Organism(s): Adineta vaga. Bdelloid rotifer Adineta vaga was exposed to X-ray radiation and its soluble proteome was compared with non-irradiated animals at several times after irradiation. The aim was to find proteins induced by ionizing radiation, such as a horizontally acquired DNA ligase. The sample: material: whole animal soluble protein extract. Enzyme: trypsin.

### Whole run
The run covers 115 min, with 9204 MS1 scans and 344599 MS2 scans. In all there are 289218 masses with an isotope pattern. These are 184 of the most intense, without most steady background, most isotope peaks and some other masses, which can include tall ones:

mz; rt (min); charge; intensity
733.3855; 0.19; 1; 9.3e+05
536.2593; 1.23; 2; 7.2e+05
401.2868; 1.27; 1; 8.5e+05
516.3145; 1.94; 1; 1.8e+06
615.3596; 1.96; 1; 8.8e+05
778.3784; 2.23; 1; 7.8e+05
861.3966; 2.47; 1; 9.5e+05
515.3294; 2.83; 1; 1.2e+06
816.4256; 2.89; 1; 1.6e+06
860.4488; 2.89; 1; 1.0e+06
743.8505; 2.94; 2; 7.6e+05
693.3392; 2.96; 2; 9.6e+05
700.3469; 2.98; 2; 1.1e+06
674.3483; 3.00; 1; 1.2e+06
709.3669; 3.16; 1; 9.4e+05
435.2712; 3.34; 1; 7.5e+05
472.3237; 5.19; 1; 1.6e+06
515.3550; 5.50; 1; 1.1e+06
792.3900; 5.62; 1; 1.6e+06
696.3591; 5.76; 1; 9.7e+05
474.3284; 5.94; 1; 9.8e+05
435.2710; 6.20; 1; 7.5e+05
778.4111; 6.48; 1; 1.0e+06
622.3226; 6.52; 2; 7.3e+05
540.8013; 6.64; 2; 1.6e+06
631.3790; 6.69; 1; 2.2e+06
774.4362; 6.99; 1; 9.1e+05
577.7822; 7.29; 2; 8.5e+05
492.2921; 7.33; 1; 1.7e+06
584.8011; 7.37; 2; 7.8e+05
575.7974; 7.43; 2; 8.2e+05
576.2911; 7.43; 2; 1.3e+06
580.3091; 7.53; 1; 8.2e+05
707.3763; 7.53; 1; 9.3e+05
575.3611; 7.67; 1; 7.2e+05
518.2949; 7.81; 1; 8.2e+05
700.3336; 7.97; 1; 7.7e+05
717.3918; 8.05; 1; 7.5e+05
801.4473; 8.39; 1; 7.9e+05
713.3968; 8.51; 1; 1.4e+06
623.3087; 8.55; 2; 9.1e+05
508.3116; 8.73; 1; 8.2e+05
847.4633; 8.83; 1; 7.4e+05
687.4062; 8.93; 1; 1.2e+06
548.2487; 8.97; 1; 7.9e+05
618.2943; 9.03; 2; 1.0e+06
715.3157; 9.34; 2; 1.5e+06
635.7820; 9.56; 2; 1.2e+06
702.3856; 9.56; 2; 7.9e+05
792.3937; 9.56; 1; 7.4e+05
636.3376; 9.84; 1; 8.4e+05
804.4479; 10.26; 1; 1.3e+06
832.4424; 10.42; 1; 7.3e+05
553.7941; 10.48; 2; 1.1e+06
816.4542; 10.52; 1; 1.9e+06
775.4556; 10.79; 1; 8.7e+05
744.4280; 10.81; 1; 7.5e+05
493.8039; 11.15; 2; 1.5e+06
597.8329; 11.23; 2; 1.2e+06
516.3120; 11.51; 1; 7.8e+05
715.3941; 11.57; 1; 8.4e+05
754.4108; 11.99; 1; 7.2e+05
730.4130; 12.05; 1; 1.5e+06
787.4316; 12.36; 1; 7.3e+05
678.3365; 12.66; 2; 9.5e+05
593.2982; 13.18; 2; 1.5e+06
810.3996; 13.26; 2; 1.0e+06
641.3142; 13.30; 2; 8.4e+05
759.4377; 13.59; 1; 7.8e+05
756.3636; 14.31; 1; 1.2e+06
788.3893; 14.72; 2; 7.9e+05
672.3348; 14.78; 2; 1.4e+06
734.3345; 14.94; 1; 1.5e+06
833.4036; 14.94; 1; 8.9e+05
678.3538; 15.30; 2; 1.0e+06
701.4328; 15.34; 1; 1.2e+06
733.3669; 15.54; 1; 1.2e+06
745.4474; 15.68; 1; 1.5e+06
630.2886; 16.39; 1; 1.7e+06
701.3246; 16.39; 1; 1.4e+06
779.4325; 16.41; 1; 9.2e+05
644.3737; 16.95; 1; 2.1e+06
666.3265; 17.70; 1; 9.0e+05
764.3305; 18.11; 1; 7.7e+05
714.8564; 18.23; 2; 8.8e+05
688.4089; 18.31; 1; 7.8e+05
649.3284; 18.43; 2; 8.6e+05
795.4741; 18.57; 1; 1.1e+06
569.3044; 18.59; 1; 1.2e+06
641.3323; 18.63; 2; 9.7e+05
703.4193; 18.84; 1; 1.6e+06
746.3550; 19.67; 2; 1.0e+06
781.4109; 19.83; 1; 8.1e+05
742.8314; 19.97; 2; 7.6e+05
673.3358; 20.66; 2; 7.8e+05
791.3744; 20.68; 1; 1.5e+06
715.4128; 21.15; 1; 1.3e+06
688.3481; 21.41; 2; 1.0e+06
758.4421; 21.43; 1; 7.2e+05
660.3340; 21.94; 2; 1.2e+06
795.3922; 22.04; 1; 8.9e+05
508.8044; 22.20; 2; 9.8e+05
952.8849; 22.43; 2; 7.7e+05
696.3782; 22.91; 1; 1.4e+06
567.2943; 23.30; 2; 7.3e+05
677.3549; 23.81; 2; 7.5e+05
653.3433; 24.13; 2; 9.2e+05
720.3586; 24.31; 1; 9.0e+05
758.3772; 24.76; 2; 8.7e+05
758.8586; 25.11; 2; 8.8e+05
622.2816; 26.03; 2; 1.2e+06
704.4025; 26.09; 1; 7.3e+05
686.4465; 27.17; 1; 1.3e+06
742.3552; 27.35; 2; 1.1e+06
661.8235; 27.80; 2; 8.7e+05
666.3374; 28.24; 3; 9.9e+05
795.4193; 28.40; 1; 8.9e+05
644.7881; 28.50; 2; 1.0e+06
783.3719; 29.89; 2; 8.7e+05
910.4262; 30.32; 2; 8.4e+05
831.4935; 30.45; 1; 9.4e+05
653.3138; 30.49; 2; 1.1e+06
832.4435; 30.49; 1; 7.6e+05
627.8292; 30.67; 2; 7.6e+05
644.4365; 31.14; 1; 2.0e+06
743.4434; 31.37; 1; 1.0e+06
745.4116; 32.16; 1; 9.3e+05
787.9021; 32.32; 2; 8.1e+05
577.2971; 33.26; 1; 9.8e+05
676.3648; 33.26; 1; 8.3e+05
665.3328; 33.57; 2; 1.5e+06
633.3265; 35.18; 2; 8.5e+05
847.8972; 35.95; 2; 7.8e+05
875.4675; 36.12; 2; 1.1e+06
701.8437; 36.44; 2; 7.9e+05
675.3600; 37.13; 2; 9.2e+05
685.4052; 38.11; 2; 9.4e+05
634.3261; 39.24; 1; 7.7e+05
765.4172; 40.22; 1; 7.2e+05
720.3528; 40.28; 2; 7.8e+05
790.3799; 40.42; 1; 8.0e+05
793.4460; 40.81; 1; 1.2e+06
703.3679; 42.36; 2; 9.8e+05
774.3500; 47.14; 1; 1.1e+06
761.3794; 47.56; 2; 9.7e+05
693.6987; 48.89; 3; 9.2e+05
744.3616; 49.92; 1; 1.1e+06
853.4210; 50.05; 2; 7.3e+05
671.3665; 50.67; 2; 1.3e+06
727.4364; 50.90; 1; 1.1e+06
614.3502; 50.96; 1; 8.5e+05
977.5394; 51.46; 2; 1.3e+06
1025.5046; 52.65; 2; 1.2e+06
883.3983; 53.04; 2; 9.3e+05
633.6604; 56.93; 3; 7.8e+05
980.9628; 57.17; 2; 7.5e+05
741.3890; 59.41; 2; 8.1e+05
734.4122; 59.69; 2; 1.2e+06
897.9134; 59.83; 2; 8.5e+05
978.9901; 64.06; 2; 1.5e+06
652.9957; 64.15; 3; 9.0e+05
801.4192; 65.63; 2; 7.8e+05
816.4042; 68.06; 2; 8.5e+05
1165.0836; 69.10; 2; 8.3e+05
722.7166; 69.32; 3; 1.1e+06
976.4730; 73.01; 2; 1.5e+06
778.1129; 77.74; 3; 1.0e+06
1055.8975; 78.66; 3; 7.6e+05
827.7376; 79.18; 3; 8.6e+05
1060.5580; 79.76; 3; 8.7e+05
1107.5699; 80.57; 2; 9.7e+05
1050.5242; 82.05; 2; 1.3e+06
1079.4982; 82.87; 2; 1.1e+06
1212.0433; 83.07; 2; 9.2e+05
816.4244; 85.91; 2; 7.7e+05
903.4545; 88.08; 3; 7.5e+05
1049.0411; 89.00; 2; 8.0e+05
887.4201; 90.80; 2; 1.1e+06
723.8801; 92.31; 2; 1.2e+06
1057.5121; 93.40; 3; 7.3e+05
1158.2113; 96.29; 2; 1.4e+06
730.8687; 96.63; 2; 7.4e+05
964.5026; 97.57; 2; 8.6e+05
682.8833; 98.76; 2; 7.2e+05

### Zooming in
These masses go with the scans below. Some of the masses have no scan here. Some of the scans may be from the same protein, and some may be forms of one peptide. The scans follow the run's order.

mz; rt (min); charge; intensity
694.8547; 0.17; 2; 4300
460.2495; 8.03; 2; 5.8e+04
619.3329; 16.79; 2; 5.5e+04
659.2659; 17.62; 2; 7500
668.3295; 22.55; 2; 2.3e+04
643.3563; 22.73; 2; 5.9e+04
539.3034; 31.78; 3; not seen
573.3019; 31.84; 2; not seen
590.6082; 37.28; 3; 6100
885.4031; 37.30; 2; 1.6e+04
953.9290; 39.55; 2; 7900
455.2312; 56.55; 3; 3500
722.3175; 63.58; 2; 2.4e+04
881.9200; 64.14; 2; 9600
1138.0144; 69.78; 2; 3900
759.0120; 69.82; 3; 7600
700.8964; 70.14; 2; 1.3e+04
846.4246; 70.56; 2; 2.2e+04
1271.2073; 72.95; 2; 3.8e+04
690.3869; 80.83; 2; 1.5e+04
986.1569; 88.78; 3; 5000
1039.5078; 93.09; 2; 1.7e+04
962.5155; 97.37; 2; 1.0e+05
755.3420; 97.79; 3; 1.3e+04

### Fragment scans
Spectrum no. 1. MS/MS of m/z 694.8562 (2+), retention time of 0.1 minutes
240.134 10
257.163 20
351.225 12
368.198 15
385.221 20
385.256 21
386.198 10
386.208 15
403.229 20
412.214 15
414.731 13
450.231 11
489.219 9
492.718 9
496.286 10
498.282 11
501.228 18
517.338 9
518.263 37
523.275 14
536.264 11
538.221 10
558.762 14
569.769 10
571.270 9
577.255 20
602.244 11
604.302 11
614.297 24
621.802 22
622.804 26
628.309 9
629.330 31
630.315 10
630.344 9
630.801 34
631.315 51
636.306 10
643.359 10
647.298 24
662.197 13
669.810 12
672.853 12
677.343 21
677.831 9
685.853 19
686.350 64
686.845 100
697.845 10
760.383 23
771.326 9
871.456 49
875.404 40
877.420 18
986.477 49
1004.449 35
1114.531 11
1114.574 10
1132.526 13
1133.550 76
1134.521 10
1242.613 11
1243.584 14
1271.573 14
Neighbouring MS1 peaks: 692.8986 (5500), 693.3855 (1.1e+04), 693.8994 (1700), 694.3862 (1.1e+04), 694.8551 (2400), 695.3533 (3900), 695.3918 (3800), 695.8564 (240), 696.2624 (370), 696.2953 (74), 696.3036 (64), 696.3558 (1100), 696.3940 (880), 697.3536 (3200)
What each peak is: 403.229 -> y3 | 518.263 -> y4 | 647.298 -> y5 | 760.383 -> y6 | 875.404 -> y7 | 1004.449 -> y8 | 1132.526 -> y9 | 630.801 -> y10^2 | 257.163 -> b2 | 385.256 -> b3 | 629.330 -> b5 | 871.456 -> b7 | 986.477 -> b8 | 1114.531 -> b9 | 1242.613 -> b10 | 621.802 -> b10^2 | 385.221 -> y3-H2O | 386.208 -> y3-NH3 | 501.228 -> y4-NH3 | 1243.584 -> y10-NH3 | 240.134 -> b2-NH3 | 496.286 -> b4-H2O | 685.853 -> precursor-H2O^2 | 686.350 -> precursor-NH3^2
Call: KQKEDLEDQQK (confidence 0.99)

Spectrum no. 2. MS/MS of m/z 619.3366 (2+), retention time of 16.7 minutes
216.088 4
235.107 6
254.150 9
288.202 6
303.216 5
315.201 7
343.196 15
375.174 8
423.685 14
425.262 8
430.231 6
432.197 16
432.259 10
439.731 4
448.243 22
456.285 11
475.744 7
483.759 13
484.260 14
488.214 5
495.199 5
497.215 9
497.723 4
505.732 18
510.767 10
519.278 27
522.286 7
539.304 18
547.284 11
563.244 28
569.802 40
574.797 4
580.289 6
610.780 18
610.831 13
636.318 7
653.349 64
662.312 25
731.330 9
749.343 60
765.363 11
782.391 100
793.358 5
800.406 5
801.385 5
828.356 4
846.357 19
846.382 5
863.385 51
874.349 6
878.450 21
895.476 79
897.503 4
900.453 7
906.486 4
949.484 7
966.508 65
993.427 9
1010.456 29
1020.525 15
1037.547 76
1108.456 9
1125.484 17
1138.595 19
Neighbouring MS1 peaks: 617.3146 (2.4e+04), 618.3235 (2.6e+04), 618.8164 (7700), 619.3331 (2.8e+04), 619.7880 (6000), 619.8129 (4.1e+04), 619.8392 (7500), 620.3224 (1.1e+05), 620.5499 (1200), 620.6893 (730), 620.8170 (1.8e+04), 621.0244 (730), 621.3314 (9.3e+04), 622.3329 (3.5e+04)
What each peak is: 288.202 -> y2 | 425.262 -> y3 | 539.304 -> y4 | 653.349 -> y5 | 782.391 -> y6 | 895.476 -> y7 | 448.243 -> y7^2 | 966.508 -> y8 | 483.759 -> y8^2 | 1037.547 -> y9 | 519.278 -> y9^2 | 1138.595 -> y10 | 569.802 -> y10^2 | 343.196 -> b4 | 456.285 -> b5 | 636.318 -> y5-NH3 | 765.363 -> y6-NH3 | 878.450 -> y7-NH3 | 439.731 -> y7-NH3^2 | 949.484 -> y8-NH3 | 1020.525 -> y9-NH3 | 510.767 -> y9-NH3^2 | 254.150 -> b3-H2O | 315.201 -> a4 | 484.260 -> y8^2 isotope
Call: VTAALENNHLR (confidence 0.99)

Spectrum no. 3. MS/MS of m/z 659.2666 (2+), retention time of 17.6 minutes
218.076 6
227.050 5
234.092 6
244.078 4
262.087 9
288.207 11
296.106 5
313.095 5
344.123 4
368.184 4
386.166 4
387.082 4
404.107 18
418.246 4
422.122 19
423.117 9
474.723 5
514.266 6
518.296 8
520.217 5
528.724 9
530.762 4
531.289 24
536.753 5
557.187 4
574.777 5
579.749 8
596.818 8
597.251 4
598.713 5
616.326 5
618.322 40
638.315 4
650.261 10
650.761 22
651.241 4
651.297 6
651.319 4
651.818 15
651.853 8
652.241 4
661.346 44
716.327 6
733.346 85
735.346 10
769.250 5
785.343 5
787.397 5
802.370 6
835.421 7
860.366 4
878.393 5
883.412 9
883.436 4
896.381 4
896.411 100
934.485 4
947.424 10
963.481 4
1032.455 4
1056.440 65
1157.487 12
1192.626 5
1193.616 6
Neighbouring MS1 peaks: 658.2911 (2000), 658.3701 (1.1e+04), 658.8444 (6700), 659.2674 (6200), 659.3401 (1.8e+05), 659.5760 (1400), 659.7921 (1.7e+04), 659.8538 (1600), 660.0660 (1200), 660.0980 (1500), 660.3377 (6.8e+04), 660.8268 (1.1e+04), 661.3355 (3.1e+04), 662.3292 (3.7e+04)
What each peak is: 288.207 -> y2 | 531.289 -> y4 | 618.322 -> y5 | 733.346 -> y6 | 896.411 -> y7 | 1056.440 -> y8 | 528.724 -> y8^2 | 1157.487 -> y9 | 262.087 -> b2 | 422.122 -> b3 | 514.266 -> y4-NH3 | 716.327 -> y6-NH3 | 878.393 -> y7-H2O | 520.217 -> y8-NH3^2 | 244.078 -> b2-H2O | 404.107 -> b3-H2O | 234.092 -> a2 | 650.261 -> precursor-H2O^2 | 650.761 -> precursor-NH3^2
Call: C[Carbamidomethyl]TC[Carbamidomethyl]YDSNEIR (confidence 0.99)

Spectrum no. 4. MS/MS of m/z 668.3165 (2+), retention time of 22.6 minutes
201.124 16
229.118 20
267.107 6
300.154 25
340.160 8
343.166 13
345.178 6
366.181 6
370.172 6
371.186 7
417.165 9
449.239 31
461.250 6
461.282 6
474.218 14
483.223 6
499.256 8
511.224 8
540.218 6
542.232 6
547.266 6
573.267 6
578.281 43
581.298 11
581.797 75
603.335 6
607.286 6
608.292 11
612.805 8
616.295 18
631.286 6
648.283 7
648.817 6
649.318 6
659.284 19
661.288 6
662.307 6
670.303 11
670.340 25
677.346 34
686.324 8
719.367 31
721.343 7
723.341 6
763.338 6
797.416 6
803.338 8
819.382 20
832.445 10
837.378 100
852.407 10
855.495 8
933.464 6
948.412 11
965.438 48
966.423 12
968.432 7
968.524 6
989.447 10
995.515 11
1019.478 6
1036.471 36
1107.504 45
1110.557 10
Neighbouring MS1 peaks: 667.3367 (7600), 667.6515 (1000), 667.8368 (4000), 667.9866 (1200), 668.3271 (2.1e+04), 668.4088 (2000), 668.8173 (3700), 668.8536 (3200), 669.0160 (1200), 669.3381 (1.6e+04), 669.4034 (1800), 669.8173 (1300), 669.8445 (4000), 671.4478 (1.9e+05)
What each peak is: 449.239 -> y4 | 578.281 -> y5 | 677.346 -> y6 | 837.378 -> y7 | 965.438 -> y8 | 483.223 -> y8^2 | 1036.471 -> y9 | 1107.504 -> y10 | 229.118 -> b2 | 300.154 -> b3 | 371.186 -> b4 | 499.256 -> b5 | 659.284 -> b6 | 345.178 -> y3-NH3 | 819.382 -> y7-H2O | 948.412 -> y8-NH3 | 474.218 -> y8-H2O^2 | 201.124 -> a2 | 631.286 -> a6
Call: DIAAQC[Carbamidomethyl]VESQSK (confidence 0.99)

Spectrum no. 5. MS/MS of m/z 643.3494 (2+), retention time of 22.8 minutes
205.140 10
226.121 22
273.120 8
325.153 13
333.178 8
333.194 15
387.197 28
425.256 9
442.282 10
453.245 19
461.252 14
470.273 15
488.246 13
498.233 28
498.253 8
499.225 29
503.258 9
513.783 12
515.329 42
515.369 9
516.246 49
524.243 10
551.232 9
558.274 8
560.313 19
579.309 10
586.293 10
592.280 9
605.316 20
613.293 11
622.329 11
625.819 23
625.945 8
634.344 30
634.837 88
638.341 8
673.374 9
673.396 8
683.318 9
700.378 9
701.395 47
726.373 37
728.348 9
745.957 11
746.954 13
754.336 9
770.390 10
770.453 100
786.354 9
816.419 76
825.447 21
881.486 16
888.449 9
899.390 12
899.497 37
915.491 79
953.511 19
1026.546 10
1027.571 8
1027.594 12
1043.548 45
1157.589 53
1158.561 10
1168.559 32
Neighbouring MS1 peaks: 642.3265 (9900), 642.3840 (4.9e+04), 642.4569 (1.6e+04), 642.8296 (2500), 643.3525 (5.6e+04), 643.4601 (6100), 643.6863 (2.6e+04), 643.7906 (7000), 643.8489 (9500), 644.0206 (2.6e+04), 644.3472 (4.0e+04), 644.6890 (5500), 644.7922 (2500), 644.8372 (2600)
What each peak is: 333.194 -> y2 | 461.252 -> y3 | 560.313 -> y4 | 673.396 -> y5 | 770.453 -> y6 | 899.497 -> y7 | 1027.594 -> y8 | 387.197 -> b4 | 516.246 -> b5 | 613.293 -> b6 | 726.373 -> b7 | 825.447 -> b8 | 953.511 -> b9 | 881.486 -> y7-H2O | 498.233 -> b5-H2O | 499.225 -> b5-NH3 | 488.246 -> a5 | 634.344 -> precursor-H2O^2 | 634.837 -> precursor-NH3^2
Call: SGNKEPIVQWK (confidence 0.99)

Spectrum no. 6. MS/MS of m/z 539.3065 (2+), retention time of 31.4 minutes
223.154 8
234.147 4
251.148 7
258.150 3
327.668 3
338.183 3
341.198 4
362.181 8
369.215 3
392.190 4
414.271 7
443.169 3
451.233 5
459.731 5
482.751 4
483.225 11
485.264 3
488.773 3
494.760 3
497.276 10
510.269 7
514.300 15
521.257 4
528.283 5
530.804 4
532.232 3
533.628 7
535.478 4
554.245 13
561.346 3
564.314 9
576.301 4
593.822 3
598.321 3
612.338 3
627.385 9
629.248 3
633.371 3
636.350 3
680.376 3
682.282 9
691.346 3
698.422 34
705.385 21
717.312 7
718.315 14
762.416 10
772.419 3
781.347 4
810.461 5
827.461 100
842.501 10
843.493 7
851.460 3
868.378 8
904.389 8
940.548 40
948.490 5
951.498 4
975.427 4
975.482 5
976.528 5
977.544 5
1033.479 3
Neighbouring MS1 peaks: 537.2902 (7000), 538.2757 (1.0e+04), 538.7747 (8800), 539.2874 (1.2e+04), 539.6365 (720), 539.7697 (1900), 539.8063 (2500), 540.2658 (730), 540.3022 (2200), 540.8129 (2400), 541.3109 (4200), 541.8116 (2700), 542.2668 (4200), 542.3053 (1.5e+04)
What each peak is: 514.300 -> y4 | 627.385 -> y5 | 698.422 -> y6 | 827.461 -> y7 | 940.548 -> y8 | 251.148 -> b2 | 451.233 -> b4 | 564.314 -> b5 | 497.276 -> y4-NH3 | 341.198 -> y6-NH3^2 | 362.181 -> b3-H2O | 223.154 -> a2
Call: HIEALPLER (confidence 0.99)

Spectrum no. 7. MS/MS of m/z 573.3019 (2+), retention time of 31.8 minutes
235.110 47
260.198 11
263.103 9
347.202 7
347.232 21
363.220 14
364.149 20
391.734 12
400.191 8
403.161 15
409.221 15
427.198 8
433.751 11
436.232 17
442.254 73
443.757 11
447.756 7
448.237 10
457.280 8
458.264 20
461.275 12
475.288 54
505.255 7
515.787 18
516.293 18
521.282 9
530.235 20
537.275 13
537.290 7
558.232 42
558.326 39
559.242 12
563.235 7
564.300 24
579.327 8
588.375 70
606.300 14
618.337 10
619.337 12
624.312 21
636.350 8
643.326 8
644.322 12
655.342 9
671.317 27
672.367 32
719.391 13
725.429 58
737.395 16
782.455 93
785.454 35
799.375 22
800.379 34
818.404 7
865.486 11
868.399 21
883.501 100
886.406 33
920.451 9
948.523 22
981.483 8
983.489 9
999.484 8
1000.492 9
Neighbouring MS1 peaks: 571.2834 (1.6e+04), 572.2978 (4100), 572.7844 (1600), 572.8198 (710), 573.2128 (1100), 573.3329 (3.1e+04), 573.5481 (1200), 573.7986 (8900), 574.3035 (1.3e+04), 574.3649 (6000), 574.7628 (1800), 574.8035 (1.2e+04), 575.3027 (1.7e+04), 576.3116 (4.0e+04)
What each peak is: 260.198 -> y2 | 347.232 -> y3 | 475.288 -> y4 | 588.375 -> y5 | 725.429 -> y6 | 363.220 -> y6^2 | 782.455 -> y7 | 391.734 -> y7^2 | 883.501 -> y8 | 442.254 -> y8^2 | 515.787 -> y9^2 | 263.103 -> b2 | 364.149 -> b3 | 558.232 -> b5 | 671.317 -> b6 | 799.375 -> b7 | 400.191 -> b7^2 | 886.406 -> b8 | 999.484 -> b9 | 457.280 -> y4-H2O | 458.264 -> y4-NH3 | 865.486 -> y8-H2O | 403.161 -> b4-H2O | 868.399 -> b8-H2O | 981.483 -> b9-H2O | 235.110 -> a2 | 530.235 -> a5 | 564.300 -> precursor-H2O^2 | 409.221 -> int TGHI | 436.232 -> int GHIQ | 516.293 -> y9^2 isotope | 1000.492 -> b9 isotope
Call: DFTGHIQSLK (confidence 0.99)

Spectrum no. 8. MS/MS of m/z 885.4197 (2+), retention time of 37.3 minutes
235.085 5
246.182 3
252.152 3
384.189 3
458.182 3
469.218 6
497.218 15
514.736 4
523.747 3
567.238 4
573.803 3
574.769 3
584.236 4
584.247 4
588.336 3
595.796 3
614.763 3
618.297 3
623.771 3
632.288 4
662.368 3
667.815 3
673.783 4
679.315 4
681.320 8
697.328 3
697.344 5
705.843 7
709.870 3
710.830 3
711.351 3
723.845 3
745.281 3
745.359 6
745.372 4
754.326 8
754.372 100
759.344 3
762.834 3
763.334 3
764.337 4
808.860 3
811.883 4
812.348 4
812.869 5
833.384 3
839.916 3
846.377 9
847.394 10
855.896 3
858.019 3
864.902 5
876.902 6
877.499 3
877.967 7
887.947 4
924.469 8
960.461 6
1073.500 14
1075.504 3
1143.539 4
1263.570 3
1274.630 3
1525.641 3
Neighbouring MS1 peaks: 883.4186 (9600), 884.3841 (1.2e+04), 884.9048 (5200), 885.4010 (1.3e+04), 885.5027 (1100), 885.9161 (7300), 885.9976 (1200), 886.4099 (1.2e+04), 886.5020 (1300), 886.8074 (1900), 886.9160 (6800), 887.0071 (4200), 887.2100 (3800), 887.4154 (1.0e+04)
What each peak is: 246.182 -> y2 | 759.344 -> y6 | 846.377 -> y7 | 1073.500 -> y9 | 705.843 -> y12^2 | 754.372 -> y13^2 | 811.883 -> y14^2 | 497.218 -> b4 | 584.247 -> b5 | 697.328 -> b6 | 924.469 -> b8 | 762.834 -> b13^2 | 812.348 -> b14^2 | 745.359 -> y13-H2O^2 | 679.315 -> b6-H2O | 754.326 -> b13-NH3^2 | 469.218 -> a4 | 876.902 -> precursor-NH3^2 | 763.334 -> b13^2 isotope
Call: FDPHSINLSC[Carbamidomethyl]HTDVK (confidence 0.99)

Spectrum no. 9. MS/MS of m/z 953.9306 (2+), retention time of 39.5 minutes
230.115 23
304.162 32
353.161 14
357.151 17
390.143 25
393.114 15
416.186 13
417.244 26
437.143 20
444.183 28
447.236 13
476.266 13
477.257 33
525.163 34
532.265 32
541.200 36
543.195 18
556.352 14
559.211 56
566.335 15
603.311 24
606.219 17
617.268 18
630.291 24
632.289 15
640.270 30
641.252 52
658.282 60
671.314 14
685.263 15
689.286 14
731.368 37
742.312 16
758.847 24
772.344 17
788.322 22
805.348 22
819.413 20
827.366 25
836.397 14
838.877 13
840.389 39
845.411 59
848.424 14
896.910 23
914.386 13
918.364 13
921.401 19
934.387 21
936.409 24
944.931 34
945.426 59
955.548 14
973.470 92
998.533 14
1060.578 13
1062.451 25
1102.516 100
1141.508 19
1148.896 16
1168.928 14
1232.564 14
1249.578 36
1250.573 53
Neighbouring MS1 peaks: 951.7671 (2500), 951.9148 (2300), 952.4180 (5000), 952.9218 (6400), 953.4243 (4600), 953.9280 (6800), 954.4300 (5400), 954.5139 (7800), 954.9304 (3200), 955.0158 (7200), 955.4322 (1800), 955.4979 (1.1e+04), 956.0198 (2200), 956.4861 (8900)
What each peak is: 304.162 -> y2 | 417.244 -> y3 | 603.311 -> y5 | 731.368 -> y6 | 845.411 -> y7 | 973.470 -> y8 | 1102.516 -> y9 | 1249.578 -> y10 | 896.910 -> y15^2 | 357.151 -> b3 | 444.183 -> b4 | 559.211 -> b5 | 658.282 -> b6 | 805.348 -> b7 | 934.387 -> b8 | 1062.451 -> b9 | 1232.564 -> y10-NH3 | 541.200 -> b5-H2O | 640.270 -> b6-H2O | 641.252 -> b6-NH3 | 788.322 -> b7-NH3 | 416.186 -> a4 | 944.931 -> precursor-H2O^2 | 945.426 -> precursor-NH3^2 | 1250.573 -> y10 isotope
Call: NNQSDVFEQNQADLER (confidence 0.99)

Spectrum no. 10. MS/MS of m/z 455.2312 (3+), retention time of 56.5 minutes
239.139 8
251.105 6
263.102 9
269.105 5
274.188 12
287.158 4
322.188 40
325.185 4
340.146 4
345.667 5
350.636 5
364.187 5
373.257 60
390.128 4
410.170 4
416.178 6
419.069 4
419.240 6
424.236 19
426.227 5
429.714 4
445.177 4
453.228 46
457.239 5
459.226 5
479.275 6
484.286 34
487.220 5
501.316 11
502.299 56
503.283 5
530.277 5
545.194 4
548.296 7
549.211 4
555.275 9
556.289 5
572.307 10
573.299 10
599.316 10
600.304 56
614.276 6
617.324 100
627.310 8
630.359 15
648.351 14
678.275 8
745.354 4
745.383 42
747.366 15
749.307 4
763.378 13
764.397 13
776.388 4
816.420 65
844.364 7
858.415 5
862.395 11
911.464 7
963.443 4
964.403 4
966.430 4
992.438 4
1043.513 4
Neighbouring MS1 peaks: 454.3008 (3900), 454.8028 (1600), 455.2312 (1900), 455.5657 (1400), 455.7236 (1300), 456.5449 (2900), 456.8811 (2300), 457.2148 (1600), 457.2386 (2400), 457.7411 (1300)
What each peak is: 274.188 -> y2 | 373.257 -> y3 | 502.299 -> y4 | 617.324 -> y5 | 764.397 -> y6 | 911.464 -> y7 | 322.188 -> b3 | 453.228 -> b4 | 600.304 -> b5 | 747.366 -> b6 | 862.395 -> b7 | 484.286 -> y4-H2O | 599.316 -> y5-H2O | 487.220 -> b8-H2O^2 | 263.102 -> int FD | 269.105 -> int HM | 340.146 -> int AHM | 410.170 -> int FFD | 416.178 -> int HMF
Call: LAHMFFDEVVR (confidence 0.99)

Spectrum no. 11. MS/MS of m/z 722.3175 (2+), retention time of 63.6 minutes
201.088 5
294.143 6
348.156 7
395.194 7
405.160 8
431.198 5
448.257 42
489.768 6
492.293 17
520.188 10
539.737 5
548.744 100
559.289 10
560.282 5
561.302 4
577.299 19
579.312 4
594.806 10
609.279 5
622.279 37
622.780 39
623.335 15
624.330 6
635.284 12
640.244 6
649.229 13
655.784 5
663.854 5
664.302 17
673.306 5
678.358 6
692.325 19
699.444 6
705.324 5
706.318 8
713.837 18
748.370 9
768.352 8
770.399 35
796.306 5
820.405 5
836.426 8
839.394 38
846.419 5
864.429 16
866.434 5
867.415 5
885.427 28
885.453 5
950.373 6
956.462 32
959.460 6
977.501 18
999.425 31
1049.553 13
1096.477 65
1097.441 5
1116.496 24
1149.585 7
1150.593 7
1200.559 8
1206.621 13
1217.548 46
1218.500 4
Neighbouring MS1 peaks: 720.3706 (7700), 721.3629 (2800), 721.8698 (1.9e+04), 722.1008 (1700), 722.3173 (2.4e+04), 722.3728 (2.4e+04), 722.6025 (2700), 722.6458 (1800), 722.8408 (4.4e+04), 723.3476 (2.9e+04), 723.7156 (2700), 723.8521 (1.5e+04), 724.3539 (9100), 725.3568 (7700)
What each peak is: 448.257 -> y4 | 577.299 -> y5 | 692.325 -> y6 | 839.394 -> y7 | 999.425 -> y8 | 1096.477 -> y9 | 548.744 -> y9^2 | 622.279 -> y10^2 | 201.088 -> b2 | 348.156 -> b3 | 559.289 -> y5-H2O | 539.737 -> y9-H2O^2 | 405.160 -> int FPC[Carbamidomethyl] | 520.188 -> int PC[Carbamidomethyl]FD | 649.229 -> int PC[Carbamidomethyl]FDE | 622.780 -> y10^2 isotope
Call: EAFPC[Carbamidomethyl]FDEPGFK (confidence 0.99)

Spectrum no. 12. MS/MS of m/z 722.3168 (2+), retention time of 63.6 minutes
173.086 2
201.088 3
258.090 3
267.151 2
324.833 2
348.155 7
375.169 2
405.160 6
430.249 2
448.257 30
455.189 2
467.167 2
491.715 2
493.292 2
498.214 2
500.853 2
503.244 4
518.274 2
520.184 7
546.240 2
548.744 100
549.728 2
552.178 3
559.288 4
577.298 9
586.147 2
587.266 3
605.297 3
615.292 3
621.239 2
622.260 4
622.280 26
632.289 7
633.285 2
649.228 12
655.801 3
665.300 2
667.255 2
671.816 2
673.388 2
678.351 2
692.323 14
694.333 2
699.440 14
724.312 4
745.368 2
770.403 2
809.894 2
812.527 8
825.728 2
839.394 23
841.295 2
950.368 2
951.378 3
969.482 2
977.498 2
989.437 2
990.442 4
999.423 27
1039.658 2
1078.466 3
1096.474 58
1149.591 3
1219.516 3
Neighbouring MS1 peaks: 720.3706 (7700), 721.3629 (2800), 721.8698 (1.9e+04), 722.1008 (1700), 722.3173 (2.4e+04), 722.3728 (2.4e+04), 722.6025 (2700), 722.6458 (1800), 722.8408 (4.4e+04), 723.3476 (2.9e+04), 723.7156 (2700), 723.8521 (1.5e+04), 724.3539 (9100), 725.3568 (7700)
The same precursor as scan 11 and at about the same time. Recurring here: that scan's y4, y5, y6, y7, y8, y9, y9^2 and y10^2.
What each peak is: 448.257 -> y4 | 577.298 -> y5 | 692.323 -> y6 | 839.394 -> y7 | 999.423 -> y8 | 1096.474 -> y9 | 548.744 -> y9^2 | 622.280 -> y10^2 | 201.088 -> b2 | 348.155 -> b3 | 430.249 -> y4-H2O | 559.288 -> y5-H2O | 1078.466 -> y9-H2O | 258.090 -> int PC[Carbamidomethyl] | 405.160 -> int FPC[Carbamidomethyl] | 520.184 -> int PC[Carbamidomethyl]FD | 552.178 -> int C[Carbamidomethyl]FDE | 649.228 -> int PC[Carbamidomethyl]FDE
Call: EAFPC[Carbamidomethyl]FDEPGFK (confidence 0.99)

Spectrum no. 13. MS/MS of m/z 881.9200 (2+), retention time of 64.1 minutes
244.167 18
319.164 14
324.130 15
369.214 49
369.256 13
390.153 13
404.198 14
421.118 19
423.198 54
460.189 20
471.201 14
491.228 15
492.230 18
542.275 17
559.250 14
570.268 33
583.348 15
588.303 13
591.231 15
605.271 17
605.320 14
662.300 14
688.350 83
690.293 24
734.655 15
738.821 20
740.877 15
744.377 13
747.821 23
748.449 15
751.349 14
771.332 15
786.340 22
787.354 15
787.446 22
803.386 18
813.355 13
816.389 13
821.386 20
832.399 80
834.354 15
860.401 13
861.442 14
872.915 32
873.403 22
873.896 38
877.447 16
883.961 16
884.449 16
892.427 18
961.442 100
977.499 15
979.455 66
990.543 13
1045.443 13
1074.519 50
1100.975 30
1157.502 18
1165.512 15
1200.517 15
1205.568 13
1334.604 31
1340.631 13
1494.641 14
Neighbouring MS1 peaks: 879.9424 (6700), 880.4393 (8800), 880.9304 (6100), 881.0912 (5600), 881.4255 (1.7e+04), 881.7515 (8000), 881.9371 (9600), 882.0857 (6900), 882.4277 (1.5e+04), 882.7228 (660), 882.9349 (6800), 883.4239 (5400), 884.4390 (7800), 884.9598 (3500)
What each peak is: 492.230 -> y4 | 605.320 -> y5 | 977.499 -> y8 | 1340.631 -> y11 | 324.130 -> b3 | 423.198 -> b4 | 570.268 -> b5 | 786.340 -> b7 | 1045.443 -> b9 | 1074.519 -> y9-H2O | 542.275 -> a5 | 872.915 -> precursor-H2O^2 | 873.403 -> precursor-NH3^2 | 873.896 -> precursor-NH3^2 isotope
Call: HADVFTDMQLLDTEK (confidence 0.50) / HADVFTDMQILDTEK (confidence 0.50)

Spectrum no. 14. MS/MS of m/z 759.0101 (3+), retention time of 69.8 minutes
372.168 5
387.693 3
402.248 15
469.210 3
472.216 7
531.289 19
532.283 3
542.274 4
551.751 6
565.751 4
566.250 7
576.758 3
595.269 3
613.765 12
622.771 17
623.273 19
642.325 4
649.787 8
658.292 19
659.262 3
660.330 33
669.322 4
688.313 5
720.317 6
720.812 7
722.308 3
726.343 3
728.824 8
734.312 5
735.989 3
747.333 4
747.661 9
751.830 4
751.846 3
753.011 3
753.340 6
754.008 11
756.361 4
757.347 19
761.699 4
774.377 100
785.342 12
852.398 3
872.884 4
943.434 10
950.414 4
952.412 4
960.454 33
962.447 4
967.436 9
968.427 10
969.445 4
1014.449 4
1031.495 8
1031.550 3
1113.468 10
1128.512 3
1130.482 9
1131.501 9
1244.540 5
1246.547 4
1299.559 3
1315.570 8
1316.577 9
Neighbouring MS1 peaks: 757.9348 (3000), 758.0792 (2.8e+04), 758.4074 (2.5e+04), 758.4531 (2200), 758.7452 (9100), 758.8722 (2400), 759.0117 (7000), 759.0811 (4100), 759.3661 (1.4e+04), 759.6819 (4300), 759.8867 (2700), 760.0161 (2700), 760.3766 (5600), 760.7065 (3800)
What each peak is: 402.248 -> y3 | 531.289 -> y4 | 660.330 -> y5 | 774.377 -> y6 | 387.693 -> y6^2 | 960.454 -> y7 | 1031.495 -> y8 | 542.274 -> b4 | 852.398 -> b6 | 967.436 -> b7 | 1130.482 -> b8 | 565.751 -> b8^2 | 1244.540 -> b9 | 622.771 -> b9^2 | 1315.570 -> b10 | 658.292 -> b10^2 | 872.884 -> b13^2 | 642.325 -> y5-H2O | 756.361 -> y6-H2O | 757.347 -> y6-NH3 | 943.434 -> y7-NH3 | 472.216 -> y7-NH3^2 | 1014.449 -> y8-NH3 | 1128.512 -> y9-NH3 | 688.313 -> b5-NH3 | 950.414 -> b7-NH3 | 1113.468 -> b8-NH3 | 613.765 -> b9-H2O^2 | 649.787 -> b10-NH3^2 | 753.011 -> precursor-H2O^3 | 753.340 -> precursor-NH3^3 | 372.168 -> int NAW | 623.273 -> b9^2 isotope | 1316.577 -> b10 isotope
Call: QLYHYFDYNAWNEELNR (confidence 0.99)

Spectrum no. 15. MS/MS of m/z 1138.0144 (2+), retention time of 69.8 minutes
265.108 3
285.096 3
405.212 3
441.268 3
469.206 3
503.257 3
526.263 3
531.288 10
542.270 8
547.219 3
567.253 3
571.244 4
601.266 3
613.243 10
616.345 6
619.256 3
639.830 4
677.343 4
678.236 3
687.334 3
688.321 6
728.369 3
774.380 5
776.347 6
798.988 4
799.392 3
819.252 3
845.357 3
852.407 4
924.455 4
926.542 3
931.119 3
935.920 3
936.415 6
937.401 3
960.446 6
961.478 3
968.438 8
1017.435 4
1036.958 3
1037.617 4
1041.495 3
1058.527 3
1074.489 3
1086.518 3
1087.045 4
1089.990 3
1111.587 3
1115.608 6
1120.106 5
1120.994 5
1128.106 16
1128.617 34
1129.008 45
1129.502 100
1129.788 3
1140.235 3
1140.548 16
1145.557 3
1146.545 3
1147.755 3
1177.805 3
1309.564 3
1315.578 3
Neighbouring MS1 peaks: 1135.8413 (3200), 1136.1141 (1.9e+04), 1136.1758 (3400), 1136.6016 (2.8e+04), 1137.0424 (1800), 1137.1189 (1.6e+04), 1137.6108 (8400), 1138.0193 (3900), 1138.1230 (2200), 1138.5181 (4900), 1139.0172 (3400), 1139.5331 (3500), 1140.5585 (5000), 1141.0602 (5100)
Same neutral mass as scan 14, at another charge and at about the same time. The peaks in common include that scan's b4, b6, b10, y4, y6 and y7.
What each peak is: 531.288 -> y4 | 774.380 -> y6 | 960.446 -> y7 | 935.920 -> y14^2 | 1017.435 -> y15^2 | 405.212 -> b3 | 542.270 -> b4 | 852.407 -> b6 | 1315.578 -> b10 | 937.401 -> b14^2 | 687.334 -> b5-H2O | 688.321 -> b5-NH3 | 1129.008 -> precursor-H2O^2 | 1129.502 -> precursor-NH3^2 | 936.415 -> y14^2 isotope
Call: QLYHYFDYNAWNEELNR (confidence 0.99)

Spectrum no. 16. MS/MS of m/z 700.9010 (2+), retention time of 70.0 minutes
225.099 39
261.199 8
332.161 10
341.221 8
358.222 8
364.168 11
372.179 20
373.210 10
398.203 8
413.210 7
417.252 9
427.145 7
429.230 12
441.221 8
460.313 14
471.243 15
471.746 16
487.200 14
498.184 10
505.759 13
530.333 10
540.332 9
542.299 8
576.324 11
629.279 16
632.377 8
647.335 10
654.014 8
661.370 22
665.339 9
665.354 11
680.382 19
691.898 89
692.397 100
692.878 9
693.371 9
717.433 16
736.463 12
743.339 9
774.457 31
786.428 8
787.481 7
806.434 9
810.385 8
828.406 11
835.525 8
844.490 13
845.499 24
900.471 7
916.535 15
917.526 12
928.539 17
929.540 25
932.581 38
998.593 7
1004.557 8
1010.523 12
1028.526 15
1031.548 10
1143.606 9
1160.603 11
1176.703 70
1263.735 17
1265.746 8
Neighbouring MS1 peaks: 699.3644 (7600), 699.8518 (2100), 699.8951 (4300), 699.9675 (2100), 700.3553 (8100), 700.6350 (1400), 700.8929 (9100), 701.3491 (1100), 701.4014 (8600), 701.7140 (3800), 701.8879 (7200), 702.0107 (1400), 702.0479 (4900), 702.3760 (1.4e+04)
What each peak is: 460.313 -> y4 | 736.463 -> y6 | 835.525 -> y7 | 932.581 -> y8 | 540.332 -> y9^2 | 1176.703 -> y10 | 1263.735 -> y11 | 632.377 -> y11^2 | 225.099 -> b2 | 665.339 -> b6 | 828.406 -> b7 | 471.243 -> b8^2 | 1028.526 -> b9 | 647.335 -> b6-H2O | 810.385 -> b7-H2O | 1010.523 -> b9-H2O | 505.759 -> b9-H2O^2 | 691.898 -> precursor-H2O^2 | 692.397 -> precursor-NH3^2 | 332.161 -> int SPF | 471.746 -> b8^2 isotope
Call: HSPFPVYLSILK (confidence 0.99)

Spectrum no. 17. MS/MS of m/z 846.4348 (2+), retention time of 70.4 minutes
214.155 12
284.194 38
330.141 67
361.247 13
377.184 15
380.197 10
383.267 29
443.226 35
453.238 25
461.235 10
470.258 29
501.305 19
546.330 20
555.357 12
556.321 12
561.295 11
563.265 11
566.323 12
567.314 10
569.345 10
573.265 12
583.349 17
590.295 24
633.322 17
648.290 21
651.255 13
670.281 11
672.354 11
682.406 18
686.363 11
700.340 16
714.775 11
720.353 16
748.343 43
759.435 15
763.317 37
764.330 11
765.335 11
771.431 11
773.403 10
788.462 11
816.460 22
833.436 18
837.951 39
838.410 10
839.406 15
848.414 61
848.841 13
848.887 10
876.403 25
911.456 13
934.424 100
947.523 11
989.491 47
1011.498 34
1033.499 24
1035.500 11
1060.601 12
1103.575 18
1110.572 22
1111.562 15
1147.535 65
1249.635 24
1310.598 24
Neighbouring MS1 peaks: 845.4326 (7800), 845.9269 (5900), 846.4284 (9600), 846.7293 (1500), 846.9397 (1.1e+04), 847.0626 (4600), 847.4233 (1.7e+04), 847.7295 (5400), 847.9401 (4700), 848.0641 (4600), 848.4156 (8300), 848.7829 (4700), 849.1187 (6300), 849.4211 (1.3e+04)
What each peak is: 648.290 -> y6 | 763.317 -> y7 | 876.403 -> y8 | 989.491 -> y9 | 1249.635 -> y11 | 330.141 -> b3 | 443.226 -> b4 | 590.295 -> b5 | 816.460 -> b7 | 573.265 -> b5-NH3 | 686.363 -> b6-NH3 | 788.462 -> a7
Call: NSQLFLLIDSNQDGK (confidence 0.99)
Likely interfering peptide: GLIVYNVWDTAGQEK (2+), giving 284.194 -> b3 | 383.267 -> b4 | 461.235 -> y4 | 546.330 -> b5 | 633.322 -> y6 | 748.343 -> y7 | 759.435 -> b7 | 934.424 -> y8 | 1033.499 -> y9 | 1147.535 -> y10 | 1310.598 -> y11

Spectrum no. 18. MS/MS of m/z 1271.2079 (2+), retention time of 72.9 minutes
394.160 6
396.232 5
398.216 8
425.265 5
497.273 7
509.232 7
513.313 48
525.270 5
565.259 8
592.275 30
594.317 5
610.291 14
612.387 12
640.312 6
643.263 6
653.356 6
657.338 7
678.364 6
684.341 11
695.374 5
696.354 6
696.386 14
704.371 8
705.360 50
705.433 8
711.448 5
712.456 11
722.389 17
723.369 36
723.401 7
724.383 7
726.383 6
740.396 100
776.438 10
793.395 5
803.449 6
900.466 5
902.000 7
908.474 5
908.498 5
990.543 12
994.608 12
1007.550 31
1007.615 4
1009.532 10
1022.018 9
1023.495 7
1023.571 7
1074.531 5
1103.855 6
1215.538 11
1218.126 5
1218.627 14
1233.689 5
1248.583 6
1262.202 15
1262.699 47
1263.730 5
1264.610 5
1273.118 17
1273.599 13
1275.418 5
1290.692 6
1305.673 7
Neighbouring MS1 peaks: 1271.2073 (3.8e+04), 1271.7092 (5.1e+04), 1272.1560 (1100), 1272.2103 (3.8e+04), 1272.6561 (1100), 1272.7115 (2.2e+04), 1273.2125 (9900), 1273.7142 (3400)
What each peak is: none
Call: none found

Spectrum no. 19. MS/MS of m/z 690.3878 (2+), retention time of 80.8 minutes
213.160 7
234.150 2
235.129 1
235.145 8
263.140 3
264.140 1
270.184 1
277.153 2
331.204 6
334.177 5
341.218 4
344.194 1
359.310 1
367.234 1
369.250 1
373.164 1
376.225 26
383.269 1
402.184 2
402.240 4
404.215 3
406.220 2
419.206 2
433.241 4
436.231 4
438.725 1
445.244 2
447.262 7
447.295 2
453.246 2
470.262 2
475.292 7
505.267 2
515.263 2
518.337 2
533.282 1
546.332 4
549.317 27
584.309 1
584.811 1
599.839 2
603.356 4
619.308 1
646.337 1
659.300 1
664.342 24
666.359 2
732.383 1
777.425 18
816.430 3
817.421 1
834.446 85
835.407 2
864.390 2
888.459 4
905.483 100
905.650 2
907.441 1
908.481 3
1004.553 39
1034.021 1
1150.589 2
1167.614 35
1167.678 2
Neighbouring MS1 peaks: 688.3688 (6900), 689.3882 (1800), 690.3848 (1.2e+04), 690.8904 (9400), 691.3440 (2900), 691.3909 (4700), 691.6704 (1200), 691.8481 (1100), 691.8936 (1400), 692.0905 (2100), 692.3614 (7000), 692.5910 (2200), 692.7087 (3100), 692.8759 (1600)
What each peak is: 436.231 -> y3 | 549.317 -> y4 | 664.342 -> y5 | 777.425 -> y6 | 834.446 -> y7 | 905.483 -> y8 | 453.246 -> y8^2 | 1004.553 -> y9 | 1167.614 -> y10 | 584.309 -> y10^2 | 213.160 -> b2 | 376.225 -> b3 | 475.292 -> b4 | 546.332 -> b5 | 603.356 -> b6 | 419.206 -> y3-NH3 | 646.337 -> y5-H2O | 816.430 -> y7-H2O | 817.421 -> y7-NH3 | 888.459 -> y8-NH3 | 1150.589 -> y10-NH3 | 447.295 -> a4 | 518.337 -> a5 | 235.145 -> int YV-CO | 263.140 -> int YV | 277.153 -> int IY | 334.177 -> int YVA | 341.218 -> int VAGL | 447.262 -> int IYVA | 584.811 -> y10^2 isotope
Call: VIYVAGLDLFNR (confidence 0.99)

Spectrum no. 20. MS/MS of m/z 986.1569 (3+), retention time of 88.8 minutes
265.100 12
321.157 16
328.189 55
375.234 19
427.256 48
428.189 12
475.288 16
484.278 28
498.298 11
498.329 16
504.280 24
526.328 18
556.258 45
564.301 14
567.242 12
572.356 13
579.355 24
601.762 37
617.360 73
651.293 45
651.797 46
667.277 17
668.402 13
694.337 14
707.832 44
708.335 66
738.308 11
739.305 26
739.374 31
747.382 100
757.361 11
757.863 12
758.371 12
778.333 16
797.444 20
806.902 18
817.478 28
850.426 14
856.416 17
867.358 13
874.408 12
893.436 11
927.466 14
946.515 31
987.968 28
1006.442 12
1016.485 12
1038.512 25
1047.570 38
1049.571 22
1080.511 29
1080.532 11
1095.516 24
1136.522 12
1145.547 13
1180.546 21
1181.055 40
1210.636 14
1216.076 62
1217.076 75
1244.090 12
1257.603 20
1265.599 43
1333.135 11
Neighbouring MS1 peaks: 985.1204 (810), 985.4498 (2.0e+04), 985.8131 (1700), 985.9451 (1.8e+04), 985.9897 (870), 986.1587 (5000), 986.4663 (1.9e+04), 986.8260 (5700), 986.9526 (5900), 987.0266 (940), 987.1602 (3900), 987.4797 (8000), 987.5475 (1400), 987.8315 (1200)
What each peak is: 504.280 -> y4 | 617.360 -> y5 | 817.478 -> y7 | 946.515 -> y8 | 1047.570 -> y9 | 1210.636 -> y10 | 747.382 -> y13^2 | 893.436 -> y15^2 | 1080.511 -> y18^2 | 1180.546 -> y20^2 | 1216.076 -> y21^2 | 1265.599 -> y22^2 | 328.189 -> b3 | 427.256 -> b4 | 526.328 -> b5 | 668.402 -> b7 | 797.444 -> b8 | 1136.522 -> y19-NH3^2 | 579.355 -> b6-H2O | 1333.135 -> b24-H2O^2 | 498.329 -> a5 | 1181.055 -> y20^2 isotope
Call: VIDVVAAEMDKYEPGEYTETVLE[Methyl]SVR (confidence 0.50) / VIDVVAAEMDKYEPGEYTETVLESVR[Methyl] (confidence 0.40)

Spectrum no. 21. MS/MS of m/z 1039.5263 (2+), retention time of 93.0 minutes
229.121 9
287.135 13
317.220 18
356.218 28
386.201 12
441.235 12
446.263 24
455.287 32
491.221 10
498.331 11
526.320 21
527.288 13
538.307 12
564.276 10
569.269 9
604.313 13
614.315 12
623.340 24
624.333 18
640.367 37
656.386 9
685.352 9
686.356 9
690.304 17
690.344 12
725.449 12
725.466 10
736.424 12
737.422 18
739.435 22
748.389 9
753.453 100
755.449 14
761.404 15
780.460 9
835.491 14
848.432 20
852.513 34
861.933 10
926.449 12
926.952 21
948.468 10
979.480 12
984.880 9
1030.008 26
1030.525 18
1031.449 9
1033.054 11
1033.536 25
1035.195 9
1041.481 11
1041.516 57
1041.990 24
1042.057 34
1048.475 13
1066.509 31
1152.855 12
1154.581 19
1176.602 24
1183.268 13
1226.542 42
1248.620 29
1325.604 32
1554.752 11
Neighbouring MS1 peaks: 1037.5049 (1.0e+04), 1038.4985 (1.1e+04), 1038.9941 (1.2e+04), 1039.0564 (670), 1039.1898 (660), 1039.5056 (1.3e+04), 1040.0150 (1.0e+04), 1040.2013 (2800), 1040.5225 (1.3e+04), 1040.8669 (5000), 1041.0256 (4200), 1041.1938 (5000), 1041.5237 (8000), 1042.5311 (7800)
What each peak is: 317.220 -> y3 | 446.263 -> y4 | 761.404 -> y7 | 848.432 -> y8 | 979.480 -> y9 | 1066.509 -> y10 | 1226.542 -> y11 | 1325.604 -> y12 | 861.933 -> y16^2 | 356.218 -> b3 | 455.287 -> b4 | 526.320 -> b5 | 640.367 -> b6 | 753.453 -> b7 | 852.513 -> b8 | 623.340 -> b6-NH3 | 736.424 -> b7-NH3 | 835.491 -> b8-NH3 | 498.331 -> a5 | 1030.525 -> precursor-H2O^2
Call: LVE[Methyl]VANIVC[Carbamidomethyl]SMSDSIEGIK (confidence 0.80)

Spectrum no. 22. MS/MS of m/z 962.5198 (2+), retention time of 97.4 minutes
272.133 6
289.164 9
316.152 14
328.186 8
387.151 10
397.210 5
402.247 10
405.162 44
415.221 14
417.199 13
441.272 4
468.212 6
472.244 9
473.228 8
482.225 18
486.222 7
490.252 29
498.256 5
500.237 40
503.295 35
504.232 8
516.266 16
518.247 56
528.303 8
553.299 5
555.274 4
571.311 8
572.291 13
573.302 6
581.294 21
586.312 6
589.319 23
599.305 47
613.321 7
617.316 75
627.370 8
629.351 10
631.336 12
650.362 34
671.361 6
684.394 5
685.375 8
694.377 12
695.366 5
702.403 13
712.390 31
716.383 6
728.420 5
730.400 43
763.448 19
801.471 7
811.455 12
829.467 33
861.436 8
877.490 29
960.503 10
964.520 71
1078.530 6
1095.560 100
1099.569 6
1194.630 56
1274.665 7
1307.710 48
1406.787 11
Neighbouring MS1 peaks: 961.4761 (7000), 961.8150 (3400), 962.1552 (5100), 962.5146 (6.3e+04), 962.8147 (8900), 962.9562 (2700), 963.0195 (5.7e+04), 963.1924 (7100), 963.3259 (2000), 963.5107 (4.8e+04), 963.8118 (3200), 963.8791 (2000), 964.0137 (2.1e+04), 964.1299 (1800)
What each peak is: none
Call: no peptide assigned

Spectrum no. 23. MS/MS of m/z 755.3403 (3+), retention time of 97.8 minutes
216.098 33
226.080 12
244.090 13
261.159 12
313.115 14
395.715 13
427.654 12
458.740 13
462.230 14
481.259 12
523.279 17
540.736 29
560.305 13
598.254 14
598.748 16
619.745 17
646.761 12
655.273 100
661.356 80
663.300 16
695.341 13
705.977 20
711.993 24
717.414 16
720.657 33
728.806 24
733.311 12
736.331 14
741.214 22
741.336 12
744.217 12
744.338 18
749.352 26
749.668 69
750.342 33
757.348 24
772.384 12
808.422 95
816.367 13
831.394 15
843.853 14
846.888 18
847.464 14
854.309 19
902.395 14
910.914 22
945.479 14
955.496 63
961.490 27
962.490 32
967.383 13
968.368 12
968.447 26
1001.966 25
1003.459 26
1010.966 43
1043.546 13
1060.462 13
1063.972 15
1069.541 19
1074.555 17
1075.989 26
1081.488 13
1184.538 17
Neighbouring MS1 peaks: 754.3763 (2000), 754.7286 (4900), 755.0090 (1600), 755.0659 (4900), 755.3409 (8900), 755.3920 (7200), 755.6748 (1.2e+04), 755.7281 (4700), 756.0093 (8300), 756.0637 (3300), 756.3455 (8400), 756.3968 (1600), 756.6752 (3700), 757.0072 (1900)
What each peak is: none
Call: none found

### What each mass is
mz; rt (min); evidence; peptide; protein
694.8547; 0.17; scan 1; KQKEDLEDQQK; Uncharacterized protein (A0A813N5H0)
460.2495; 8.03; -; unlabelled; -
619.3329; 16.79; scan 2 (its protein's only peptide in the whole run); VTAALENNHLR; MIP18 family-like domain-containing protein (A0A814AH87) (rests on one peptide)
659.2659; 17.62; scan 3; C[Carbamidomethyl]TC[Carbamidomethyl]YDSNEIR; Uncharacterized protein (A0A813N5H0)
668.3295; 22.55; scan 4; DIAAQC[Carbamidomethyl]VESQSK; Uncharacterized protein (A0A815BDC3)
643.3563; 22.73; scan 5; SGNKEPIVQWK; Uncharacterized protein (A0A815BDC3)
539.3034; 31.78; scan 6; HIEALPLER; EF-hand domain-containing protein (A0A814LJF7)
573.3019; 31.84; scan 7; DFTGHIQSLK; Uncharacterized protein (A0A813N5H0)
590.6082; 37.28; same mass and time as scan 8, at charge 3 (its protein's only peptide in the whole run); FDPHSINLSC[Carbamidomethyl]HTDVK; GDP-D-glucose phosphorylase 1 (A0A818IGW1) (rests on one peptide)
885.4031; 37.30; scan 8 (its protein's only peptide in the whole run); FDPHSINLSC[Carbamidomethyl]HTDVK; GDP-D-glucose phosphorylase 1 (A0A818IGW1) (rests on one peptide)
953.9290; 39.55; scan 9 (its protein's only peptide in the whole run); NNQSDVFEQNQADLER; RBR-type E3 ubiquitin transferase (A0A814LI53) (rests on one peptide)
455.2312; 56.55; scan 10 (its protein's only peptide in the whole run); LAHMFFDEVVR; Coenzyme Q-binding protein COQ10 START domain-containing protein (A0A813MVG2) (rests on one peptide)
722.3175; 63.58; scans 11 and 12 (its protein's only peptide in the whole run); EAFPC[Carbamidomethyl]FDEPGFK; Aminopeptidase (A0A814YPY3) (rests on one peptide)
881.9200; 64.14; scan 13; HADVFTDMQLLDTEK (I or L uncertain); EF-hand domain-containing protein (A0A814LJF7)
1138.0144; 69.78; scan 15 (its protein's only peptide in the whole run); QLYHYFDYNAWNEELNR; WW domain-containing protein (A0A815NLX3) (rests on one peptide)
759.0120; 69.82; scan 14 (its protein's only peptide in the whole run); QLYHYFDYNAWNEELNR; WW domain-containing protein (A0A815NLX3) (rests on one peptide)
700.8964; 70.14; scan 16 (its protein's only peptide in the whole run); HSPFPVYLSILK; C2 domain-containing protein (A0A813X6M6) (rests on one peptide)
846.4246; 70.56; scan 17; NSQLFLLIDSNQDGK; a variant or close relative of EF-hand domain-containing protein (A0A814LJF7)
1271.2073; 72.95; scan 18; unlabelled; -
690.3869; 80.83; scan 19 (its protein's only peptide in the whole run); VIYVAGLDLFNR; Cytidyltransferase-like domain-containing protein (A0A814FMX3) (rests on one peptide)
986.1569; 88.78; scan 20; VIDVVAAEMDKYEPGEYTETVLE[Methyl]SVR (site uncertain); Uncharacterized protein (A0A815BDC3)
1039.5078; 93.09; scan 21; LVE[Methyl]VANIVC[Carbamidomethyl]SMSDSIEGIK (uncertain); Uncharacterized protein (A0A815BDC3), if the peptide is right
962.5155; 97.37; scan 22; unlabelled; -
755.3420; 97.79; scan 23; unlabelled; -

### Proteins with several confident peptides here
- Scans 1, 3 and 7: 3 peptides of Uncharacterized protein (EDS130_LOCUS1376, A0A813N5H0, Adineta ricciae). These scans cover residues 27-36, 192-201 and 400-410 of its 563 residues.
- Scans 4, 5 and 20: 3 peptides of Uncharacterized protein (XAT740_LOCUS27146, A0A815BDC3, Adineta ricciae). These scans cover residues 598-623, 824-835 and 909-919 of its 961 residues. Scan 21 may belong here too.
- Scans 6, 13 and 17: 3 peptides of EF-hand domain-containing protein (EDS130_LOCUS19531, A0A814LJF7, Adineta ricciae) or of its close relatives.